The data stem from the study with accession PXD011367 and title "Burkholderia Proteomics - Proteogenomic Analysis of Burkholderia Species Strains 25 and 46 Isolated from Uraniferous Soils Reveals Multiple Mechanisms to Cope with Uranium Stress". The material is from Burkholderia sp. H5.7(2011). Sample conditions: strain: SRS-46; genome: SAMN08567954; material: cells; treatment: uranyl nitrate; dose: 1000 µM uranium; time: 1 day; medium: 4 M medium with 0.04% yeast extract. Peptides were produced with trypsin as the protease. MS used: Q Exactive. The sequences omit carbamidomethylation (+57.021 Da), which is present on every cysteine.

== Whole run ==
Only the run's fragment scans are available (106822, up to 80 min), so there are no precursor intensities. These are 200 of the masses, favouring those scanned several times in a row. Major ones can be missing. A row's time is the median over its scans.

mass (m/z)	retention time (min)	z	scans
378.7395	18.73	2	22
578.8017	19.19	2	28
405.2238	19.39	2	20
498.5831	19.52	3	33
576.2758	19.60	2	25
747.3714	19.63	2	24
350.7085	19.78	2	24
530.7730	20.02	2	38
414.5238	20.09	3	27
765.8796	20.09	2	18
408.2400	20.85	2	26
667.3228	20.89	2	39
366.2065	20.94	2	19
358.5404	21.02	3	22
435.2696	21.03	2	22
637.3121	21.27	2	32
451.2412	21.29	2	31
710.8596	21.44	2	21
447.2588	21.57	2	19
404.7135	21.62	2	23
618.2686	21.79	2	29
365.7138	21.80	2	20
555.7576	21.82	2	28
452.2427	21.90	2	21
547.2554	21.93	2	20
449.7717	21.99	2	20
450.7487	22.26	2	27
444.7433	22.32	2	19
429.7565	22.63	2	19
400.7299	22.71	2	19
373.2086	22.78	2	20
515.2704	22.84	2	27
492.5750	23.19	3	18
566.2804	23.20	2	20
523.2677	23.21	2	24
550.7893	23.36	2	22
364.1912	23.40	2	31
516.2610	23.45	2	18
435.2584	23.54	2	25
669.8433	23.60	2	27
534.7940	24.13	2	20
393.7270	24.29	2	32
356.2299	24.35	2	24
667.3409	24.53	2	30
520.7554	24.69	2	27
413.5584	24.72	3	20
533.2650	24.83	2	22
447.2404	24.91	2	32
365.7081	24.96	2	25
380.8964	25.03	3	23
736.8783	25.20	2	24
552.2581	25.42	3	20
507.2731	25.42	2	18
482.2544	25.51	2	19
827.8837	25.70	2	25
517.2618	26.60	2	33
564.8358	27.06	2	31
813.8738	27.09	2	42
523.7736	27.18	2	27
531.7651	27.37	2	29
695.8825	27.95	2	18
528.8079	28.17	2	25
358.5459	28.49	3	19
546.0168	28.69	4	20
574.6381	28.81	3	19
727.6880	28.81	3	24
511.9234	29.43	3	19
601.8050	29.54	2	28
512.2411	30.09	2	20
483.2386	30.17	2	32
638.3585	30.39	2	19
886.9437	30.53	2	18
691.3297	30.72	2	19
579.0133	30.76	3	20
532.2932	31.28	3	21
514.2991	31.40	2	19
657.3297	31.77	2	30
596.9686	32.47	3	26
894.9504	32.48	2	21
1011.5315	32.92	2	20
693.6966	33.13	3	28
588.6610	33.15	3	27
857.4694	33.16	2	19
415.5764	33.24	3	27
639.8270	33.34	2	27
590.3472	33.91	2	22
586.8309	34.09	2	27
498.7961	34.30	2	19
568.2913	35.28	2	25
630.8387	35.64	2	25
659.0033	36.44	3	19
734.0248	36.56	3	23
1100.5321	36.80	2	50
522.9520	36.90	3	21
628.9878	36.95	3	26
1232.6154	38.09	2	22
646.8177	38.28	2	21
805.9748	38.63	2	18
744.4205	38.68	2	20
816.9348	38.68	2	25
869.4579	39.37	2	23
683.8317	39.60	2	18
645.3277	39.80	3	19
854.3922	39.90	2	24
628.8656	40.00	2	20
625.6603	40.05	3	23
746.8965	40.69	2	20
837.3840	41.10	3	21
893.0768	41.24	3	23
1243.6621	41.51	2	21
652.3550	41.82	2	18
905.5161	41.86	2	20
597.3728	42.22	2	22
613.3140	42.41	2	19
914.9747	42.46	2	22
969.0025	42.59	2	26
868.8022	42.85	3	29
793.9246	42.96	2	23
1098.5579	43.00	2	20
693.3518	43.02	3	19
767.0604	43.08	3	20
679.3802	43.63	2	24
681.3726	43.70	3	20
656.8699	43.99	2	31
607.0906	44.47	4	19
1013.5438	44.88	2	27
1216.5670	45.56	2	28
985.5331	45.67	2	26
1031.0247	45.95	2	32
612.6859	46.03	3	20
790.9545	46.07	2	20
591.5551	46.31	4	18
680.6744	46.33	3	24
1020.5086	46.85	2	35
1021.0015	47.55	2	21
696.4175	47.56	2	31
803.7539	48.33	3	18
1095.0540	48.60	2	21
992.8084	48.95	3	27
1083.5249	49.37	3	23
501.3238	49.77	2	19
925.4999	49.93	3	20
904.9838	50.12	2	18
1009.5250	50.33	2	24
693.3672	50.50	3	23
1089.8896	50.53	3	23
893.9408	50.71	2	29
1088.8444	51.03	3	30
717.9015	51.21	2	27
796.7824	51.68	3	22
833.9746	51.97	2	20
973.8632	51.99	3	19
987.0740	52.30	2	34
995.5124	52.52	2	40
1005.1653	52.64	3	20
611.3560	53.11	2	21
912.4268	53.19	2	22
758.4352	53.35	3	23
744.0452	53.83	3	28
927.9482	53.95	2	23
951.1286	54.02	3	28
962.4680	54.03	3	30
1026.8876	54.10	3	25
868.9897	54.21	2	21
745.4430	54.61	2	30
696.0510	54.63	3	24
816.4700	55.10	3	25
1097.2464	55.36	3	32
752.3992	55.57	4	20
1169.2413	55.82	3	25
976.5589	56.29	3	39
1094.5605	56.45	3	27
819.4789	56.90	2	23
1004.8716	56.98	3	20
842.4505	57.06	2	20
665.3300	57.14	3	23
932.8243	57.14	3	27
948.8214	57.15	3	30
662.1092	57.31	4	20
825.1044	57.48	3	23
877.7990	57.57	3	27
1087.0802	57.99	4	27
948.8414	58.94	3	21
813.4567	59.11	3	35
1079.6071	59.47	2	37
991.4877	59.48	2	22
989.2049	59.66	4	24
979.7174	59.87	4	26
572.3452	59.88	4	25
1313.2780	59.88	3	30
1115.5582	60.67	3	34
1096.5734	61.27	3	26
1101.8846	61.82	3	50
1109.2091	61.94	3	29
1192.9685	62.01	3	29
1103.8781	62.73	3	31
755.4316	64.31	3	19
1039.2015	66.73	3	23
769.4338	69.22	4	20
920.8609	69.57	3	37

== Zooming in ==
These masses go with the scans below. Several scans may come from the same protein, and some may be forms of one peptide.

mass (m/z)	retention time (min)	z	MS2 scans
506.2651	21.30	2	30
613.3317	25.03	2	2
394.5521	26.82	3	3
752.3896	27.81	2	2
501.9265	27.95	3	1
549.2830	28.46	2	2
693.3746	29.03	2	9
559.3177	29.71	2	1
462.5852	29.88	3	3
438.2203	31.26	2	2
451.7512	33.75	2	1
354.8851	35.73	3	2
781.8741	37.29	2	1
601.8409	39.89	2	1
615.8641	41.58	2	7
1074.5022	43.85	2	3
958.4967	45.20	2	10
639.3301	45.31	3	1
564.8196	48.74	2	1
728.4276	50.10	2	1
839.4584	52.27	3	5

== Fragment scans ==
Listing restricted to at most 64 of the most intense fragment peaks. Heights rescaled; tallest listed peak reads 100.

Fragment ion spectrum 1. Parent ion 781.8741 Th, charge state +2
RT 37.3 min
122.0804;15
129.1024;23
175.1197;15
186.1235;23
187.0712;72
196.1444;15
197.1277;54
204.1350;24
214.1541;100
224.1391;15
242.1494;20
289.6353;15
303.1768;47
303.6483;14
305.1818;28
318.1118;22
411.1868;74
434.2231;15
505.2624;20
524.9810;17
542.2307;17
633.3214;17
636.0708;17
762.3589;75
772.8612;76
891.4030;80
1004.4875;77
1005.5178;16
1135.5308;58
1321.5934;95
Possible identities:
- QLGEMLEEQAETGK (near certain)
Assignments: {"y(1)-H2O": 129.10, "y(2)-H2O": 186.12, "int. GE": 187.07, "y(2)": 204.14, "a(2)": 214.15, "b(2)-H2O": 224.14, "b(2)": 242.15, "y(3)": 305.18, "int. GEM": 318.11, "b(4)-NH3": 411.19, "y(4)": 434.22, "y(5)": 505.26, "b(5)-NH3": 542.23, "y(6)": 633.32, "y(7)": 762.36, "p-H2O 2+": 772.86, "y(8)": 891.40, "y(9)": 1004.49, "y(10)": 1135.53, "y(12)": 1321.59}

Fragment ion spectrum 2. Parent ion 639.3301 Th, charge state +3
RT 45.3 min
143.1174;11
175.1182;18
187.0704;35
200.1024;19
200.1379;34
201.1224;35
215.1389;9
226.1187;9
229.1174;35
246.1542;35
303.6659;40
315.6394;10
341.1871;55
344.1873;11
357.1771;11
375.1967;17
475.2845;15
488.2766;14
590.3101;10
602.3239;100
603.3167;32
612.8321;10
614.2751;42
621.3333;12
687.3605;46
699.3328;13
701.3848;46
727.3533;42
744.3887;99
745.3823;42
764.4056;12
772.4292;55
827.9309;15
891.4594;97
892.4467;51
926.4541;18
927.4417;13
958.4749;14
Possible identities:
- VEAGAGEIAQVFGPDGSIAK (near certain)
Assignments: {"int. AGA": 200.10, "y(2)-H2O": 200.14, "a(2)": 201.12, "b(2)": 229.12, "y(7) 2+": 344.19, "b(4)": 357.18, "y(5)": 475.28, "y(6)": 590.31, "b(7)": 614.28, "y(7)": 687.36, "b(8)": 727.35, "y(8)": 744.39, "y(9)": 891.46, "b(10)": 926.45}

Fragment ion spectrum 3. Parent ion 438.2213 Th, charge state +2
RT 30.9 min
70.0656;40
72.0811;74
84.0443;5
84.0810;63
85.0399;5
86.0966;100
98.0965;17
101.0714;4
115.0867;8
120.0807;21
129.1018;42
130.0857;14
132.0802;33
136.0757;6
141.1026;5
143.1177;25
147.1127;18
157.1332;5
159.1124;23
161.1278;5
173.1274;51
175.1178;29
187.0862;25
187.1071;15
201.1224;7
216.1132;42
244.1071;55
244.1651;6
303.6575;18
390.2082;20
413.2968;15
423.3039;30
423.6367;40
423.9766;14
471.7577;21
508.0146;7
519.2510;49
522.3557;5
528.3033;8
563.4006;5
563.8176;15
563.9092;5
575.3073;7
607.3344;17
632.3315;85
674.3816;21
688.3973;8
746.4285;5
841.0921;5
Possible identities:
- GWLETNR (likely)
Assignments: {"imm(E-H2O)": 84.04, "imm(L/I)": 86.10, "y(1)": 175.12, "a(2)": 216.11, "b(2)": 244.11, "y(3)": 390.21, "y(4)": 519.25, "y(5)": 632.33}

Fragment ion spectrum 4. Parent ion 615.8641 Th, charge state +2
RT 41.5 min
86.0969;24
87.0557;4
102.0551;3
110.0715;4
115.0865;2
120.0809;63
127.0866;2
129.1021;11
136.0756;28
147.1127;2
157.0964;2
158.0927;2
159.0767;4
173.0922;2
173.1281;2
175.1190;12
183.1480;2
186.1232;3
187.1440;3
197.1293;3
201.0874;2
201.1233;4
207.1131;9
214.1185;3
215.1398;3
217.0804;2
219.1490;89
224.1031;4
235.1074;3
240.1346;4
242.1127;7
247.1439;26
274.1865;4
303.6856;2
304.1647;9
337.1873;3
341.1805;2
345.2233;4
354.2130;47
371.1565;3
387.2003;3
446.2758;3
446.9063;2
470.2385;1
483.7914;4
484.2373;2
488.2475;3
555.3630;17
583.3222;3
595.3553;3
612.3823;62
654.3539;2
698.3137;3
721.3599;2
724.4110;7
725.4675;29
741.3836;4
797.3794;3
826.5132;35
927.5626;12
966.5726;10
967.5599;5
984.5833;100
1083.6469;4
Possible identities:
- FVGTTLGPLAVR (near certain)
Assignments: {"imm(L/I)": 86.10, "imm(F)": 120.08, "int. VG-CO": 129.10, "int. VG": 157.10, "y(1)-NH3": 158.09, "int. GT": 159.08, "y(1)": 175.12, "int. TL-CO": 187.14, "int. TL-H2O": 197.13, "int. TL": 215.14, "a(2)": 219.15, "b(2)": 247.14, "y(2)": 274.19, "b(3)": 304.16, "y(3)": 345.22, "b(4)-H2O": 387.20, "y(10)-H2O 2+": 483.79, "b(5)-H2O": 488.25, "y(5)": 555.36, "y(6)-NH3": 595.36, "y(6)": 612.38, "y(7)": 725.47, "y(8)": 826.51, "y(9)": 927.56, "y(10)-H2O": 966.57, "y(10)-NH3": 967.56, "y(10)": 984.58, "y(11)": 1083.65}

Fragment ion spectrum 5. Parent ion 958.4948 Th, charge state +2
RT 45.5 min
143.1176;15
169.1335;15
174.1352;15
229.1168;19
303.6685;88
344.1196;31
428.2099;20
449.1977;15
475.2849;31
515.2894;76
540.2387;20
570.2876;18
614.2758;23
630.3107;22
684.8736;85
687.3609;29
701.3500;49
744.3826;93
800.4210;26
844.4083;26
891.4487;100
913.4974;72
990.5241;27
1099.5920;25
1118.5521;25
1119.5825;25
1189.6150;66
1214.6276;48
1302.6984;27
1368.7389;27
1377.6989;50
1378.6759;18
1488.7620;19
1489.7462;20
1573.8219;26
The same neutral mass as scan 2, at another charge and at about the same time. Shared peaks include scan 2's b(2), b(7), y(5), y(7), y(8) and y(9).
Possible identities:
- VEAGAGEIAQVFGPDGSIAK (very likely)
Assignments: {"b(2)": 229.12, "b(5)": 428.21, "y(5)": 475.28, "b(7)": 614.28, "y(7)": 687.36, "y(8)": 744.38, "y(9)": 891.45, "y(10)": 990.52, "y(12)": 1189.62, "y(13)": 1302.70, "y(15)": 1488.76}

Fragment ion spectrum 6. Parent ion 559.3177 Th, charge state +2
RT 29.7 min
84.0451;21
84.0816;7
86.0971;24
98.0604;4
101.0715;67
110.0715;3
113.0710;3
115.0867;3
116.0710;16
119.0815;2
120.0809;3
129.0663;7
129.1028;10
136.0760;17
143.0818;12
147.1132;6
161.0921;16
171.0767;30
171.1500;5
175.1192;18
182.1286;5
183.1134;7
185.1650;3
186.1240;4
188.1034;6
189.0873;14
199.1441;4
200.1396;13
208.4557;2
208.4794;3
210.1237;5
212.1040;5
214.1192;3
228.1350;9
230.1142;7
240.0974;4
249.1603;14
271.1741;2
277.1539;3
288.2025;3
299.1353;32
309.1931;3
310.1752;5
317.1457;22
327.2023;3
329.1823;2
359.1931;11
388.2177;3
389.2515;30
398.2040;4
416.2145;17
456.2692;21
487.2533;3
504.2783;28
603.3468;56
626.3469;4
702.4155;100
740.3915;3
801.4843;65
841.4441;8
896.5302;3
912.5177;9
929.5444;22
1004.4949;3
Possible identities:
- STQVVVDTIR (near certain)
Assignments: {"imm(Q-NH3)": 84.05, "imm(L/I)": 86.10, "imm(Q)": 101.07, "a(2)": 161.09, "b(2)-H2O": 171.08, "int. VV-CO": 171.15, "y(1)": 175.12, "b(2)": 189.09, "int. VV": 199.14, "int. QV-CO": 200.14, "int. TQ-H2O": 212.10, "int. QV": 228.14, "int. TQ": 230.11, "y(2)-NH3": 271.17, "y(2)": 288.20, "b(3)-H2O": 299.14, "b(3)": 317.15, "int. QVV": 327.20, "int. TQV": 329.18, "a(4)": 388.22, "y(3)": 389.25, "b(4)-H2O": 398.20, "b(4)": 416.21, "y(8)-H2O 2+": 456.27, "y(4)-NH3": 487.25, "y(4)": 504.28, "y(5)": 603.35, "y(6)": 702.42, "y(7)": 801.48, "y(8)-NH3": 912.52, "y(8)": 929.54}

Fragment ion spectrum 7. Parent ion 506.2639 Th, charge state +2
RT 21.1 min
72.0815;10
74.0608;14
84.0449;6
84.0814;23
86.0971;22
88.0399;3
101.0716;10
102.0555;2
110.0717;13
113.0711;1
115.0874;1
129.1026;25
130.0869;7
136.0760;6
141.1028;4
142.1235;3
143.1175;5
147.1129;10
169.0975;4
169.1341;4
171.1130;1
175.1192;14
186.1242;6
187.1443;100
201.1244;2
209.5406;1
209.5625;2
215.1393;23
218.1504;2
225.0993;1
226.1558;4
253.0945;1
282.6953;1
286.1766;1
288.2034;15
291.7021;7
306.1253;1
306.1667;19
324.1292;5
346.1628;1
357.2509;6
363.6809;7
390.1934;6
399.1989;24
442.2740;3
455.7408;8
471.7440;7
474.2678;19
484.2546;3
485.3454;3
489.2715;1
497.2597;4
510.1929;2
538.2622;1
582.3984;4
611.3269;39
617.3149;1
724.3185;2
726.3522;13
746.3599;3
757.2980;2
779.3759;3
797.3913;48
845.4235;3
Possible identities:
- TIADHGELR (near certain)
Assignments: {"a(1)": 74.06, "imm(E-H2O)": 84.04, "imm(L/I)": 86.10, "imm(D)": 88.04, "imm(E)": 102.06, "imm(H)": 110.07, "y(1)": 175.12, "a(2)": 187.14, "b(2)": 215.14, "int. DH-CO": 225.10, "int. DH": 253.09, "b(3)": 286.18, "y(2)": 288.20, "y(5) 2+": 306.17, "int. ADH": 324.13, "y(6) 2+": 363.68, "y(7)-H2O 2+": 390.19, "y(7) 2+": 399.20, "y(8) 2+": 455.74, "y(4)": 474.27, "p-H2O 2+": 497.26, "b(5)": 538.26, "y(5)": 611.33, "y(6)": 726.35, "y(7)-H2O": 779.38, "y(7)": 797.39}

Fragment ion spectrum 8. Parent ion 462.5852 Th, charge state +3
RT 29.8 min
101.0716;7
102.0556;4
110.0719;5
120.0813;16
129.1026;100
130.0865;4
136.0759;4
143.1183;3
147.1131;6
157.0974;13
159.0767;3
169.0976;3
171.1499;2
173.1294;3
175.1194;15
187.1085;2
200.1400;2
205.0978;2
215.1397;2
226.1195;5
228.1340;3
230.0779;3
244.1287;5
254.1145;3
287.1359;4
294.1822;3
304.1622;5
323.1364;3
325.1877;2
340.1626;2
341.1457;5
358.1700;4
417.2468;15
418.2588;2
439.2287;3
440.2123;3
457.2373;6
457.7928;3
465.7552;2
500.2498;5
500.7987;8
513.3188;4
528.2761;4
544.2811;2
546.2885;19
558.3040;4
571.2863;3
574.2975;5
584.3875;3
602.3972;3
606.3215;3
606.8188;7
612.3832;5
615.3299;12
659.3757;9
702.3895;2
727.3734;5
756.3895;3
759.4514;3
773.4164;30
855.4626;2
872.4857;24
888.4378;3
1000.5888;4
Possible identities:
- GVNDKVNIEIER (near certain)
Assignments: {"imm(E)": 102.06, "a(2)": 129.10, "b(2)": 157.10, "y(1)": 175.12, "int. NI-CO": 200.14, "int. NI": 228.13, "int. ND": 230.08, "int. DK": 244.13, "b(3)-NH3": 254.11, "y(2)-NH3": 287.14, "y(2)": 304.16, "int. NDK": 358.17, "y(3)": 417.25, "y(8) 2+": 500.80, "y(4)-H2O": 528.28, "y(4)": 546.29, "y(9) 2+": 558.30, "b(11) 2+": 606.32, "y(10)-NH3 2+": 606.82, "y(10) 2+": 615.33, "y(5)": 659.38, "b(7)": 727.37, "y(6)-NH3": 756.39, "y(6)": 773.42, "y(7)-NH3": 855.46, "y(7)": 872.49, "y(8)": 1000.59}

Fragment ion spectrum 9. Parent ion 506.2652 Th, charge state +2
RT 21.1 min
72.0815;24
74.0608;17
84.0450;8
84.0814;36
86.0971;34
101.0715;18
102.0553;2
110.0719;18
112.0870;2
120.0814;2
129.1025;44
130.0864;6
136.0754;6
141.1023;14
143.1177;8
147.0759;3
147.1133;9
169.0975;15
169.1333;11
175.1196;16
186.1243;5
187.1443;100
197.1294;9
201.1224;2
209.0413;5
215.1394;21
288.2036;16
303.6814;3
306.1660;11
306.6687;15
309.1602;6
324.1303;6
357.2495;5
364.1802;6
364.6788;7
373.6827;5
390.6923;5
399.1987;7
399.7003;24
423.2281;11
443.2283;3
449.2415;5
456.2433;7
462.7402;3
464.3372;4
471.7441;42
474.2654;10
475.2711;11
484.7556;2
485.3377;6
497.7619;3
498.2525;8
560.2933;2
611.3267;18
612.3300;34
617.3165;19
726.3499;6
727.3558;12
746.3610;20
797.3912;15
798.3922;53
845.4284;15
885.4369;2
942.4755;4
The same precursor as scan 7 and at about the same time. Shared peaks include that scan's y(1), y(2), y(4), y(5), y(5) 2+, y(6), y(7) and y(7) 2+.
Possible identities:
- TIADHGELR (near certain)
Assignments: {"a(1)": 74.06, "imm(E-H2O)": 84.05, "imm(L/I)": 86.10, "imm(E)": 102.06, "imm(H)": 110.07, "imm(R-NH3)": 112.09, "y(1)": 175.12, "a(2)": 187.14, "b(2)-H2O": 197.13, "b(2)": 215.14, "y(2)": 288.20, "y(5) 2+": 306.17, "int. ADH": 324.13, "y(7) 2+": 399.20, "y(4)": 474.27, "y(5)": 611.33, "y(6)": 726.35, "y(7)": 797.39}

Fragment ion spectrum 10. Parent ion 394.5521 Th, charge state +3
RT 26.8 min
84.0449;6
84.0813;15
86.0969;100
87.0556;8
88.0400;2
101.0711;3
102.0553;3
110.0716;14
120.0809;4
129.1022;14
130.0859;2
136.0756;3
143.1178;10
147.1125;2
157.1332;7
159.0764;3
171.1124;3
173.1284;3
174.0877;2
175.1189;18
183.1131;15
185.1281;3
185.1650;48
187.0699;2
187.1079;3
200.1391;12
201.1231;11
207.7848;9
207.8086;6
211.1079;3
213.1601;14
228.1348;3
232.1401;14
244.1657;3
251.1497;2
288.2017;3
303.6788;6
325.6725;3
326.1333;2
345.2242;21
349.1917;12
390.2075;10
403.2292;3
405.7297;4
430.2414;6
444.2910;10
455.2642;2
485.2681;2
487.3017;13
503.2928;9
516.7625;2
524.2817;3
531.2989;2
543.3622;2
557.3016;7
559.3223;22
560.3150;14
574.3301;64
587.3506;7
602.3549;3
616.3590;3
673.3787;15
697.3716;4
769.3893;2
Possible identities:
- NSAVIHGIGGTR (near certain)
Assignments: {"imm(L/I)": 86.10, "a(1)": 87.06, "imm(H)": 110.07, "a(2)": 174.09, "y(1)": 175.12, "int. GIG": 228.13, "y(7) 2+": 349.19, "y(4)": 390.21, "y(8) 2+": 405.73, "y(9) 2+": 455.26, "b(5)": 485.27, "y(5)": 503.29, "y(6)": 560.32, "y(7)": 697.37}

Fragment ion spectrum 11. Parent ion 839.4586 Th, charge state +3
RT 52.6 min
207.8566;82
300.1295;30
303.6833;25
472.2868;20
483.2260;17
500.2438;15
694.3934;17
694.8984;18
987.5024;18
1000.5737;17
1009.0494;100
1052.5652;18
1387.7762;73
Possible identities:
- GNQLSPGQLSFPLEFSTIKPSLR (toss-up)
Assignments: {"b(3)": 300.13, "y(4)": 472.29, "b(5)-NH3": 483.23, "b(5)": 500.24, "y(12) 2+": 694.39, "y(12) 2+ iso1": 694.90, "y(18) 2+": 1009.05, "y(19) 2+": 1052.57, "y(12)": 1387.78}

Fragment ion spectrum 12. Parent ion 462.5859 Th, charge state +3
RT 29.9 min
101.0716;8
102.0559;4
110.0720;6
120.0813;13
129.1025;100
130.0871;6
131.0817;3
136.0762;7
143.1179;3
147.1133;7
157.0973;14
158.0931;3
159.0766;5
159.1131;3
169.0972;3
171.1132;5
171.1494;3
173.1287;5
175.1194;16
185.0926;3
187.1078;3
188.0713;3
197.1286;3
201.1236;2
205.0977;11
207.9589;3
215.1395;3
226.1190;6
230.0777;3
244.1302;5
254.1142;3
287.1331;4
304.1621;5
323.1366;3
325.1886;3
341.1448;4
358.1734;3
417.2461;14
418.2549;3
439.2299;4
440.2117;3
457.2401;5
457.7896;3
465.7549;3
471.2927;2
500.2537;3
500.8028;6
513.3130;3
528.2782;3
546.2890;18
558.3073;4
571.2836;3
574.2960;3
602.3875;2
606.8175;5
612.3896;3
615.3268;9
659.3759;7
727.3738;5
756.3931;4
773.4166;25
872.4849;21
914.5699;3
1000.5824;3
The same precursor as scan 8 and at about the same time. The peaks in common include scan 8's y(3), y(4), y(5), y(6), y(7), y(8), y(9) 2+ and y(10) 2+.
Possible identities:
- GVNDKVNIEIER (near certain)
Assignments: {"imm(E)": 102.06, "a(2)": 129.10, "b(2)": 157.10, "y(1)-NH3": 158.09, "y(1)": 175.12, "int. ND": 230.08, "int. DK": 244.13, "b(3)-NH3": 254.11, "y(2)-NH3": 287.13, "y(2)": 304.16, "int. NDK": 358.17, "y(3)": 417.25, "int. VNDK": 457.24, "y(4)-H2O": 528.28, "y(4)": 546.29, "y(9) 2+": 558.31, "y(10)-NH3 2+": 606.82, "y(10) 2+": 615.33, "y(5)": 659.38, "b(7)": 727.37, "y(6)-NH3": 756.39, "y(6)": 773.42, "y(7)": 872.48, "y(8)": 1000.58}

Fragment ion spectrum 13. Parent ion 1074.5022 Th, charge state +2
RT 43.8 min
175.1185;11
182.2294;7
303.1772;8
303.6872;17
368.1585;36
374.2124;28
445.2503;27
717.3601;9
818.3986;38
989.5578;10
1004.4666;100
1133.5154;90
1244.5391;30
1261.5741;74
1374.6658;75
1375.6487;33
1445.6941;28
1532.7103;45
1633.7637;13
Possible identities:
- GFYFTSALQEGETNSAAAQR (near certain)
Assignments: {"y(1)": 175.12, "y(2)": 303.18, "b(3)": 368.16, "y(3)": 374.21, "y(4)": 445.25, "y(7)": 717.36, "y(8)": 818.40, "y(10)": 1004.47, "y(11)": 1133.52, "y(12)-NH3": 1244.54, "y(12)": 1261.57, "y(13)": 1374.67, "y(14)": 1445.69, "y(15)": 1532.71, "y(16)": 1633.76}

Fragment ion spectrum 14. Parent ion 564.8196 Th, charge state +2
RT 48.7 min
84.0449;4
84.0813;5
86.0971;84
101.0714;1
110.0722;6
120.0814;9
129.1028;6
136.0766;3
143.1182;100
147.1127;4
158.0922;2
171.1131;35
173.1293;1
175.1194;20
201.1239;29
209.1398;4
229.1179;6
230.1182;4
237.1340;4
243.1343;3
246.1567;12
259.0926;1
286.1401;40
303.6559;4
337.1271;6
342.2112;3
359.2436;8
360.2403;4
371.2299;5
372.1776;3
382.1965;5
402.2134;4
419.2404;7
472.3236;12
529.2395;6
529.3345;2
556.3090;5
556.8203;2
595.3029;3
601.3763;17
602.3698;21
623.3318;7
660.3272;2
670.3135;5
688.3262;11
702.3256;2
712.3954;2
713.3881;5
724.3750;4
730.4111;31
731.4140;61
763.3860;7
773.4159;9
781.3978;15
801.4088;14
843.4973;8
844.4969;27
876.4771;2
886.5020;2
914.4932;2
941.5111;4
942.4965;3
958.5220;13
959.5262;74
Possible identities:
- GIDIEELLAR (near certain)
Assignments: {"imm(E-H2O)": 84.04, "imm(L/I)": 86.10, "a(2)": 143.12, "y(1)-NH3": 158.09, "b(2)": 171.11, "y(1)": 175.12, "int. ID-CO": 201.12, "int. ID": 229.12, "int. IE": 243.13, "y(2)": 246.16, "int. EE": 259.09, "b(3)": 286.14, "y(3)-NH3": 342.21, "y(3)": 359.24, "int. IEE": 372.18, "y(4)": 472.32, "p-NH3 2+": 556.31, "y(6)-H2O": 712.40, "y(6)-NH3": 713.39, "y(6)": 730.41, "y(7)": 843.50, "y(8)": 958.52}
Looks chimeric with: DRLSESLIGTGFPFR, 3+, precursor 565.64. Ions: y(3) 419.24, y(5) 623.33, b(6) 688.33, y(6) 724.38, y(7) 781.40, b(7) 801.41, b(8) 914.49

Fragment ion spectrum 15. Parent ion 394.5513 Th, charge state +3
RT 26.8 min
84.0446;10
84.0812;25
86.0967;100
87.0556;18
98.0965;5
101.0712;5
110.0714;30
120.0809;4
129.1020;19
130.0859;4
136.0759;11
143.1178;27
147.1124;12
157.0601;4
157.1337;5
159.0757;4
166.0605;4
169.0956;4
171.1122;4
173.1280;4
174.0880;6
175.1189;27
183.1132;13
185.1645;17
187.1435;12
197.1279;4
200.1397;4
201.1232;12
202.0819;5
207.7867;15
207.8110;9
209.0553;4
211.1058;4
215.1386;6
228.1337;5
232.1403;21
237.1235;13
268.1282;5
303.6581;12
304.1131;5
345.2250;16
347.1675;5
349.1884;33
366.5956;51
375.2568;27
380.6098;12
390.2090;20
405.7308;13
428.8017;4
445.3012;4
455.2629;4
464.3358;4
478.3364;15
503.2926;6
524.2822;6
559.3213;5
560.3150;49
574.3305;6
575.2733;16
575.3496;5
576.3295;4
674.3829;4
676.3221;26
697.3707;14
The same precursor as scan 10 and at about the same time. Recurring here: scan 10's y(1), y(4), y(5), y(6), y(7), y(7) 2+, y(8) 2+ and y(9) 2+.
Possible identities:
- NSAVIHGIGGTR (near certain)
Assignments: {"imm(L/I)": 86.10, "a(1)": 87.06, "imm(H)": 110.07, "a(2)": 174.09, "y(1)": 175.12, "b(2)": 202.08, "int. GIG": 228.13, "y(7) 2+": 349.19, "y(4)": 390.21, "y(8) 2+": 405.73, "y(9) 2+": 455.26, "y(5)": 503.29, "y(6)": 560.32, "y(7)": 697.37}

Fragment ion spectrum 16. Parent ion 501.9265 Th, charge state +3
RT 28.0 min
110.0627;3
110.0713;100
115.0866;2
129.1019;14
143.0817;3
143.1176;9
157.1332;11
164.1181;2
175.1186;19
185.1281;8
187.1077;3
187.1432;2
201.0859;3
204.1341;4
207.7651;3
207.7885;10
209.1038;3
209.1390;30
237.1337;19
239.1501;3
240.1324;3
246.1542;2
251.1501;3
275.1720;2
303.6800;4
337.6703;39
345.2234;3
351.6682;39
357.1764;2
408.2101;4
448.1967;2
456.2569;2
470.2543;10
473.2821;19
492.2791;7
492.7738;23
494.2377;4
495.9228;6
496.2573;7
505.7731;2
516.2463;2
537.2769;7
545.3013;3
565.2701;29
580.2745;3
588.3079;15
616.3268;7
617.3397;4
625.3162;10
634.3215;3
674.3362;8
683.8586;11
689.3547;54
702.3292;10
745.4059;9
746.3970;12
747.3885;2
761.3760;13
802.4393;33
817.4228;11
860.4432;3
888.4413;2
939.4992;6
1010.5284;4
Possible identities:
- HVEQAHLTDQVAR (near certain)
Assignments: {"imm(H)": 110.07, "y(1)": 175.12, "int. AH": 209.10, "a(2)": 209.14, "b(2)": 237.13, "y(2)": 246.15, "int. HL": 251.15, "y(3)": 345.22, "b(6) 2+": 351.67, "int. VEQ": 357.18, "b(7) 2+": 408.21, "y(4)-NH3": 456.26, "y(8) 2+": 470.25, "y(4)": 473.28, "b(4)": 494.24, "p-H2O 3+": 495.92, "p-H2O 3+ iso1": 496.26, "y(9) 2+": 505.77, "b(9) 2+": 516.25, "a(5)": 537.28, "b(5)": 565.27, "b(10) 2+": 580.27, "y(5)": 588.31, "y(11)-H2O 2+": 625.32, "y(11) 2+": 634.32, "a(6)": 674.34, "y(12) 2+": 683.86, "y(6)": 689.35, "b(6)": 702.33, "y(7)": 802.44, "y(8)": 939.50, "y(9)": 1010.53}

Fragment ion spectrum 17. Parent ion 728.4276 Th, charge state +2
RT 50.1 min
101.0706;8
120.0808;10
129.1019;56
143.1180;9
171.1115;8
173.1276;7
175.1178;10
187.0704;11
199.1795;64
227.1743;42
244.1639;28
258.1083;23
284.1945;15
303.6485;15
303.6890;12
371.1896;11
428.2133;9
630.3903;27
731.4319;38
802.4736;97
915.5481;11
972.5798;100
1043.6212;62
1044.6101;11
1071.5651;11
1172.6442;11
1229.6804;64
Possible identities:
- LLGEAGIATAIITGR (near certain)
Assignments: {"int. LG-CO": 143.12, "int. LG": 171.11, "y(1)": 175.12, "int. GE": 187.07, "a(2)": 199.18, "b(2)": 227.17, "int. GEA": 258.11, "b(3)": 284.19, "int. LGEA": 371.19, "y(6)": 630.39, "y(7)": 731.43, "y(8)": 802.47, "y(9)": 915.55, "y(10)": 972.58, "y(11)": 1043.62, "y(12)": 1172.64, "y(13)": 1229.68}

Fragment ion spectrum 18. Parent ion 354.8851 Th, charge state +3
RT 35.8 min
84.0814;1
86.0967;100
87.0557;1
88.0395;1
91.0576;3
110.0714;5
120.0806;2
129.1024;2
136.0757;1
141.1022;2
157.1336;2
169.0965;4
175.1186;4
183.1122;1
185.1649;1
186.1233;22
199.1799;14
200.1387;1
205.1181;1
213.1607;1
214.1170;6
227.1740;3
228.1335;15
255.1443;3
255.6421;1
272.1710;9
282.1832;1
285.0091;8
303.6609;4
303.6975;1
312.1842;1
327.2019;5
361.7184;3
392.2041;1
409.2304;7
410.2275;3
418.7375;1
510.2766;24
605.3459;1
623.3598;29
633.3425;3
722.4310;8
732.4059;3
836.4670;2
Possible identities:
- ILNVLTHPR (near certain)
Assignments: {"imm(L/I)": 86.10, "imm(N)": 87.06, "imm(H)": 110.07, "y(1)": 175.12, "int. VL-CO": 185.16, "int. NV-CO": 186.12, "a(2)": 199.18, "int. LN-CO": 200.14, "y(3) 2+": 205.12, "int. VL": 213.16, "int. NV": 214.12, "b(2)": 227.17, "int. LN": 228.13, "y(2)-NH3": 255.14, "y(4) 2+": 255.64, "y(2)": 272.17, "y(5) 2+": 312.18, "int. LNV": 327.20, "y(6) 2+": 361.72, "y(3)-NH3": 392.20, "y(3)": 409.23, "y(7)-NH3 2+": 410.23, "y(7) 2+": 418.74, "y(4)": 510.28, "y(5)-H2O": 605.35, "y(5)": 623.36, "y(6)": 722.43, "y(7)": 836.47}

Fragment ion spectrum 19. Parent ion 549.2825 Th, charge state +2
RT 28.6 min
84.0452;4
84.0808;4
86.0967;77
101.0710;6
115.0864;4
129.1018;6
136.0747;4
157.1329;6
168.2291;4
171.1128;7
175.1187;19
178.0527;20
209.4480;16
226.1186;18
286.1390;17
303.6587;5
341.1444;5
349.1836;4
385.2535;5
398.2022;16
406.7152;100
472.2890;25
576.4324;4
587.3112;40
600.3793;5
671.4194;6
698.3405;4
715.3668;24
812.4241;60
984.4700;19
Possible identities:
- LGDPQDSPIR (near certain)
Assignments: {"imm(Q-NH3)": 84.05, "imm(L/I)": 86.10, "imm(Q)": 101.07, "b(2)": 171.11, "y(1)": 175.12, "int. PQ": 226.12, "b(3)": 286.14, "int. DPQ": 341.14, "y(6)-H2O 2+": 349.18, "y(3)": 385.25, "y(7)-NH3 2+": 398.20, "y(7) 2+": 406.72, "y(4)": 472.29, "y(5)": 587.31, "y(6)-NH3": 698.34, "y(6)": 715.37, "y(7)": 812.42, "y(9)": 984.47}

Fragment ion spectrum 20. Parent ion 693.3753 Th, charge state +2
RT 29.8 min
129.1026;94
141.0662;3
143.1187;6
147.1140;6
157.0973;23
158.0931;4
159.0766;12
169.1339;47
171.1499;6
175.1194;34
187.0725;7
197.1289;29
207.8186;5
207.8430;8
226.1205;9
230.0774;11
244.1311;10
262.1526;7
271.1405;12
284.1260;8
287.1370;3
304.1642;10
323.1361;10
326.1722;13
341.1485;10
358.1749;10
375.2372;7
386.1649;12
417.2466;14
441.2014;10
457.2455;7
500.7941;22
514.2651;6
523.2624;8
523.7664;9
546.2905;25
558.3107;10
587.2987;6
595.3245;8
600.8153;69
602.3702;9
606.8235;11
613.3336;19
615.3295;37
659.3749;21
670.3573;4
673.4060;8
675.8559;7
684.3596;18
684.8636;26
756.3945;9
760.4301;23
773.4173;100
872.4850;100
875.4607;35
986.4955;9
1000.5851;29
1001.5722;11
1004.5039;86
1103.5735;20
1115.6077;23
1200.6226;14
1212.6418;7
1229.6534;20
The same neutral mass as scan 12, at another charge and at about the same time. Shared peaks include scan 12's y(3), y(4), y(5), y(6), y(7), y(8), y(9) 2+ and y(10) 2+.
Possible identities:
- GVNDKVNIEIER (near certain)
Assignments: {"a(2)": 129.10, "b(2)": 157.10, "y(1)-NH3": 158.09, "y(1)": 175.12, "int. ND": 230.08, "int. DK": 244.13, "b(3)": 271.14, "y(2)-NH3": 287.14, "y(2)": 304.16, "a(4)": 358.17, "b(4)": 386.16, "y(3)": 417.25, "y(8) 2+": 500.79, "b(5)": 514.27, "y(4)": 546.29, "y(9) 2+": 558.31, "b(6)-H2O": 595.32, "b(6)": 613.33, "y(10) 2+": 615.33, "y(5)": 659.37, "p-NH3 2+": 684.86, "y(6)-NH3": 756.39, "y(6)": 773.42, "y(7)": 872.49, "y(8)": 1000.59, "y(9)": 1115.61, "y(10)": 1229.65}
Looks chimeric with: GEPVEDSAQVISR, 2+, precursor 693.85. Ions: b(2) 187.07, y(2) 262.15, b(3) 284.13, y(3) 375.24, y(6) 673.41, y(7) 760.43, y(8) 875.46, y(9) 1004.50, y(10) 1103.57, y(11) 1200.62

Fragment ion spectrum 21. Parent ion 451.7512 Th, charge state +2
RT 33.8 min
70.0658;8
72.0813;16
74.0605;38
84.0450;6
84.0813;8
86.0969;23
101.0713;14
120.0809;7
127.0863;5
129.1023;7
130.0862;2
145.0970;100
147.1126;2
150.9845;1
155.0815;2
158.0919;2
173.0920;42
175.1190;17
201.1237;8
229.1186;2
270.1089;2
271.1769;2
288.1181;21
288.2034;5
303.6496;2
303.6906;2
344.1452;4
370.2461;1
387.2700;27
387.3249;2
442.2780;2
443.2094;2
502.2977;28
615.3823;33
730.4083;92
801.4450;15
Possible identities:
- TADLDVLR (near certain)
Assignments: {"imm(V)": 72.08, "a(1)": 74.06, "imm(L/I)": 86.10, "a(2)": 145.10, "b(2)-H2O": 155.08, "y(1)-NH3": 158.09, "b(2)": 173.09, "y(1)": 175.12, "int. DL-CO": 201.12, "int. DL": 229.12, "b(3)-H2O": 270.11, "y(2)-NH3": 271.18, "b(3)": 288.12, "y(2)": 288.20, "int. DLD": 344.15, "y(3)-NH3": 370.25, "y(3)": 387.27, "int. DLDV": 443.21, "y(4)": 502.30, "y(5)": 615.38, "y(6)": 730.41, "y(7)": 801.45}

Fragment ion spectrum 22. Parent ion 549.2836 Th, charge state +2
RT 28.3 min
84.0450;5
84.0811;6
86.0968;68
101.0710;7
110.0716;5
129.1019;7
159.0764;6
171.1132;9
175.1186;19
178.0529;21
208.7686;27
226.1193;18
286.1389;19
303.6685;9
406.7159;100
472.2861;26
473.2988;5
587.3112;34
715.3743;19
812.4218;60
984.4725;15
The same precursor as scan 19 and at about the same time. Recurring here: that scan's b(3), y(1), y(4), y(5), y(6), y(7), y(7) 2+ and y(9).
Possible identities:
- LGDPQDSPIR (near certain)
Assignments: {"imm(Q-NH3)": 84.05, "imm(L/I)": 86.10, "imm(Q)": 101.07, "b(2)": 171.11, "y(1)": 175.12, "int. PQ": 226.12, "b(3)": 286.14, "y(7) 2+": 406.72, "y(4)": 472.29, "y(5)": 587.31, "y(6)": 715.37, "y(7)": 812.42, "y(9)": 984.47}

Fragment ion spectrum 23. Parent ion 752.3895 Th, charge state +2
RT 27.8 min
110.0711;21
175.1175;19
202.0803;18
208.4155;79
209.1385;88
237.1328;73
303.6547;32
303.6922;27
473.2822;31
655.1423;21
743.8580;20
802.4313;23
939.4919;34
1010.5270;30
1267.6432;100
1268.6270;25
The same neutral mass as scan 16, at another charge and at about the same time. Recurring here: scan 16's b(2), y(1), y(4), y(7), y(8) and y(9).
Possible identities:
- HVEQAHLTDQVAR (near certain)
Assignments: {"imm(H)": 110.07, "y(1)": 175.12, "a(2)": 209.14, "b(2)": 237.13, "y(4)": 473.28, "p-NH3 2+": 743.86, "y(7)": 802.43, "y(8)": 939.49, "y(9)": 1010.53, "y(11)": 1267.64}

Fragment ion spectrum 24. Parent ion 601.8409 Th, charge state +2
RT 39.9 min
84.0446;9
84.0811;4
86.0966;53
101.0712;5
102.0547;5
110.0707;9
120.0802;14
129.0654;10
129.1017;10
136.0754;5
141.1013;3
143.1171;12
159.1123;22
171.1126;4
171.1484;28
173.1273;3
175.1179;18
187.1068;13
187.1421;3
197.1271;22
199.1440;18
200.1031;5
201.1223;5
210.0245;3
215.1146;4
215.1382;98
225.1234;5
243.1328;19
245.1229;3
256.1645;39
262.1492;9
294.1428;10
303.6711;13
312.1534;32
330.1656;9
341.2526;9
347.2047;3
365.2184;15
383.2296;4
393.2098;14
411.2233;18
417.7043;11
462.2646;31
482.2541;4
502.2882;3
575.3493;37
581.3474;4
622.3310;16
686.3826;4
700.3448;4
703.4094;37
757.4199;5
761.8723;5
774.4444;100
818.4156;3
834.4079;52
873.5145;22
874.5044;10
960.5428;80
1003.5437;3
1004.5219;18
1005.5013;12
Possible identities:
- EISVAQLSLSR (near certain)
Assignments: {"imm(E-H2O)": 84.04, "imm(L/I)": 86.10, "imm(Q)": 101.07, "a(1)": 102.05, "int. VA-CO": 143.12, "int. SV-CO": 159.11, "int. VA": 171.11, "int. IS-CO": 173.13, "y(1)": 175.12, "int. SV": 187.11, "int. AQ": 200.10, "int. IS": 201.12, "a(2)": 215.14, "b(2)-H2O": 225.12, "b(2)": 243.13, "y(2)-NH3": 245.12, "y(2)": 262.15, "b(3)-H2O": 312.15, "b(3)": 330.17, "b(4)-H2O": 411.22, "y(4)": 462.26, "b(5)-H2O": 482.25, "y(5)": 575.35, "y(6)-NH3": 686.38, "y(6)": 703.41, "y(7)-NH3": 757.42, "y(7)": 774.44, "y(8)": 873.51, "y(9)": 960.54}

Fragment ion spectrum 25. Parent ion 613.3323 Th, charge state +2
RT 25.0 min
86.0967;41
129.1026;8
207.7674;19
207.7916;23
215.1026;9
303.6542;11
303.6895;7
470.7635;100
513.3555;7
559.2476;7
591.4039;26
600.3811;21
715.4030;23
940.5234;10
Against scan 22, the neutral mass is about 128.10 Da heavier. Moved by the same mass, divided by the ion's charge: that scan's y(4) to 600.38 (y(5) here), y(5) to 715.40 (y(6) here), y(7) to 940.52 (y(8) here), y(7) 2+ to 470.76 (y(8) 2+ here).
Possible identities:
- LGDPQDSPIRK (very likely)
Assignments: {"imm(L/I)": 86.10, "y(1)-H2O": 129.10, "y(8) 2+": 470.76, "y(4)": 513.36, "y(5)": 600.38, "y(6)": 715.40, "y(8)": 940.52}

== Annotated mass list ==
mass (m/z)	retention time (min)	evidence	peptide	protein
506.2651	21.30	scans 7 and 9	TIADHGELR	a variant or close relative of ribE
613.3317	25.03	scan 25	LGDPQDSPIRK	Type VI secretion protein VasK (A0A1B4PNM9)
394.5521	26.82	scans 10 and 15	NSAVIHGIGGTR	Type VI secretion protein VasK (A0A1B4PNM9)
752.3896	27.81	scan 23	HVEQAHLTDQVAR	a variant or close relative of Type VI secretion protein VasK (A0A1B4PNM9)
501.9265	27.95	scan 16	HVEQAHLTDQVAR	a variant or close relative of Type VI secretion protein VasK (A0A1B4PNM9)
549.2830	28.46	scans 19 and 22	LGDPQDSPIR	Type VI secretion protein VasK (A0A1B4PNM9)
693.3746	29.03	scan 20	GVNDKVNIEIER	ribE
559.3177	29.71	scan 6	STQVVVDTIR	ribE
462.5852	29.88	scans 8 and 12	GVNDKVNIEIER	ribE
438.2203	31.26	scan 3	GWLETNR (uncertain)	Type VI secretion protein VasK (A0A1B4PNM9), if the peptide is right
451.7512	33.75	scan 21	TADLDVLR	Type VI secretion protein VasK (A0A1B4PNM9)
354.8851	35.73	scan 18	ILNVLTHPR	Type VI secretion protein VasK (A0A1B4PNM9)
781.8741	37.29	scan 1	QLGEMLEEQAETGK	a variant or close relative of Type VI secretion protein VasK (A0A1B4PNM9)
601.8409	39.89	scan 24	EISVAQLSLSR	Type VI secretion protein VasK (A0A1B4PNM9)
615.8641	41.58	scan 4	FVGTTLGPLAVR	Type VI secretion protein VasK (A0A1B4PNM9)
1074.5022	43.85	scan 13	GFYFTSALQEGETNSAAAQR	Type VI secretion protein VasK (A0A1B4PNM9)
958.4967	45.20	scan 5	VEAGAGEIAQVFGPDGSIAK	Type VI secretion protein VasK (A0A1B4PNM9)
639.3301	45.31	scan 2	VEAGAGEIAQVFGPDGSIAK	Type VI secretion protein VasK (A0A1B4PNM9)
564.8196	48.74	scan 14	GIDIEELLAR	ribE
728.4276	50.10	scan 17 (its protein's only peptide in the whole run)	LLGEAGIATAIITGR	3-deoxy-D-manno-octulosonate 8-phosphate phosphatase KdsC (A0AAQ0FLR1) (rests on one peptide)
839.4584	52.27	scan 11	GNQLSPGQLSFPLEFSTIKPSLR (uncertain)	Type VI secretion protein VasK (A0A1B4PNM9), if the peptide is right

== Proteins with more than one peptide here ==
- Scans 1, 2, 4, 5, 10, 13, 15, 16, 18, 19, 21, 22, 23, 24 and 25: 11 peptides of Type VI secretion protein VasK (WT26_05695, A0A1B4PNM9, Burkholderia cepacia) or of its close relatives. Scans 3 and 11 may belong here too.
- Scans 6, 7, 8, 9, 12, 14 and 20: 4 peptides of Riboflavin synthase (ribE, A0AA88YYM9, Burkholderia cepacia) or of its close relatives.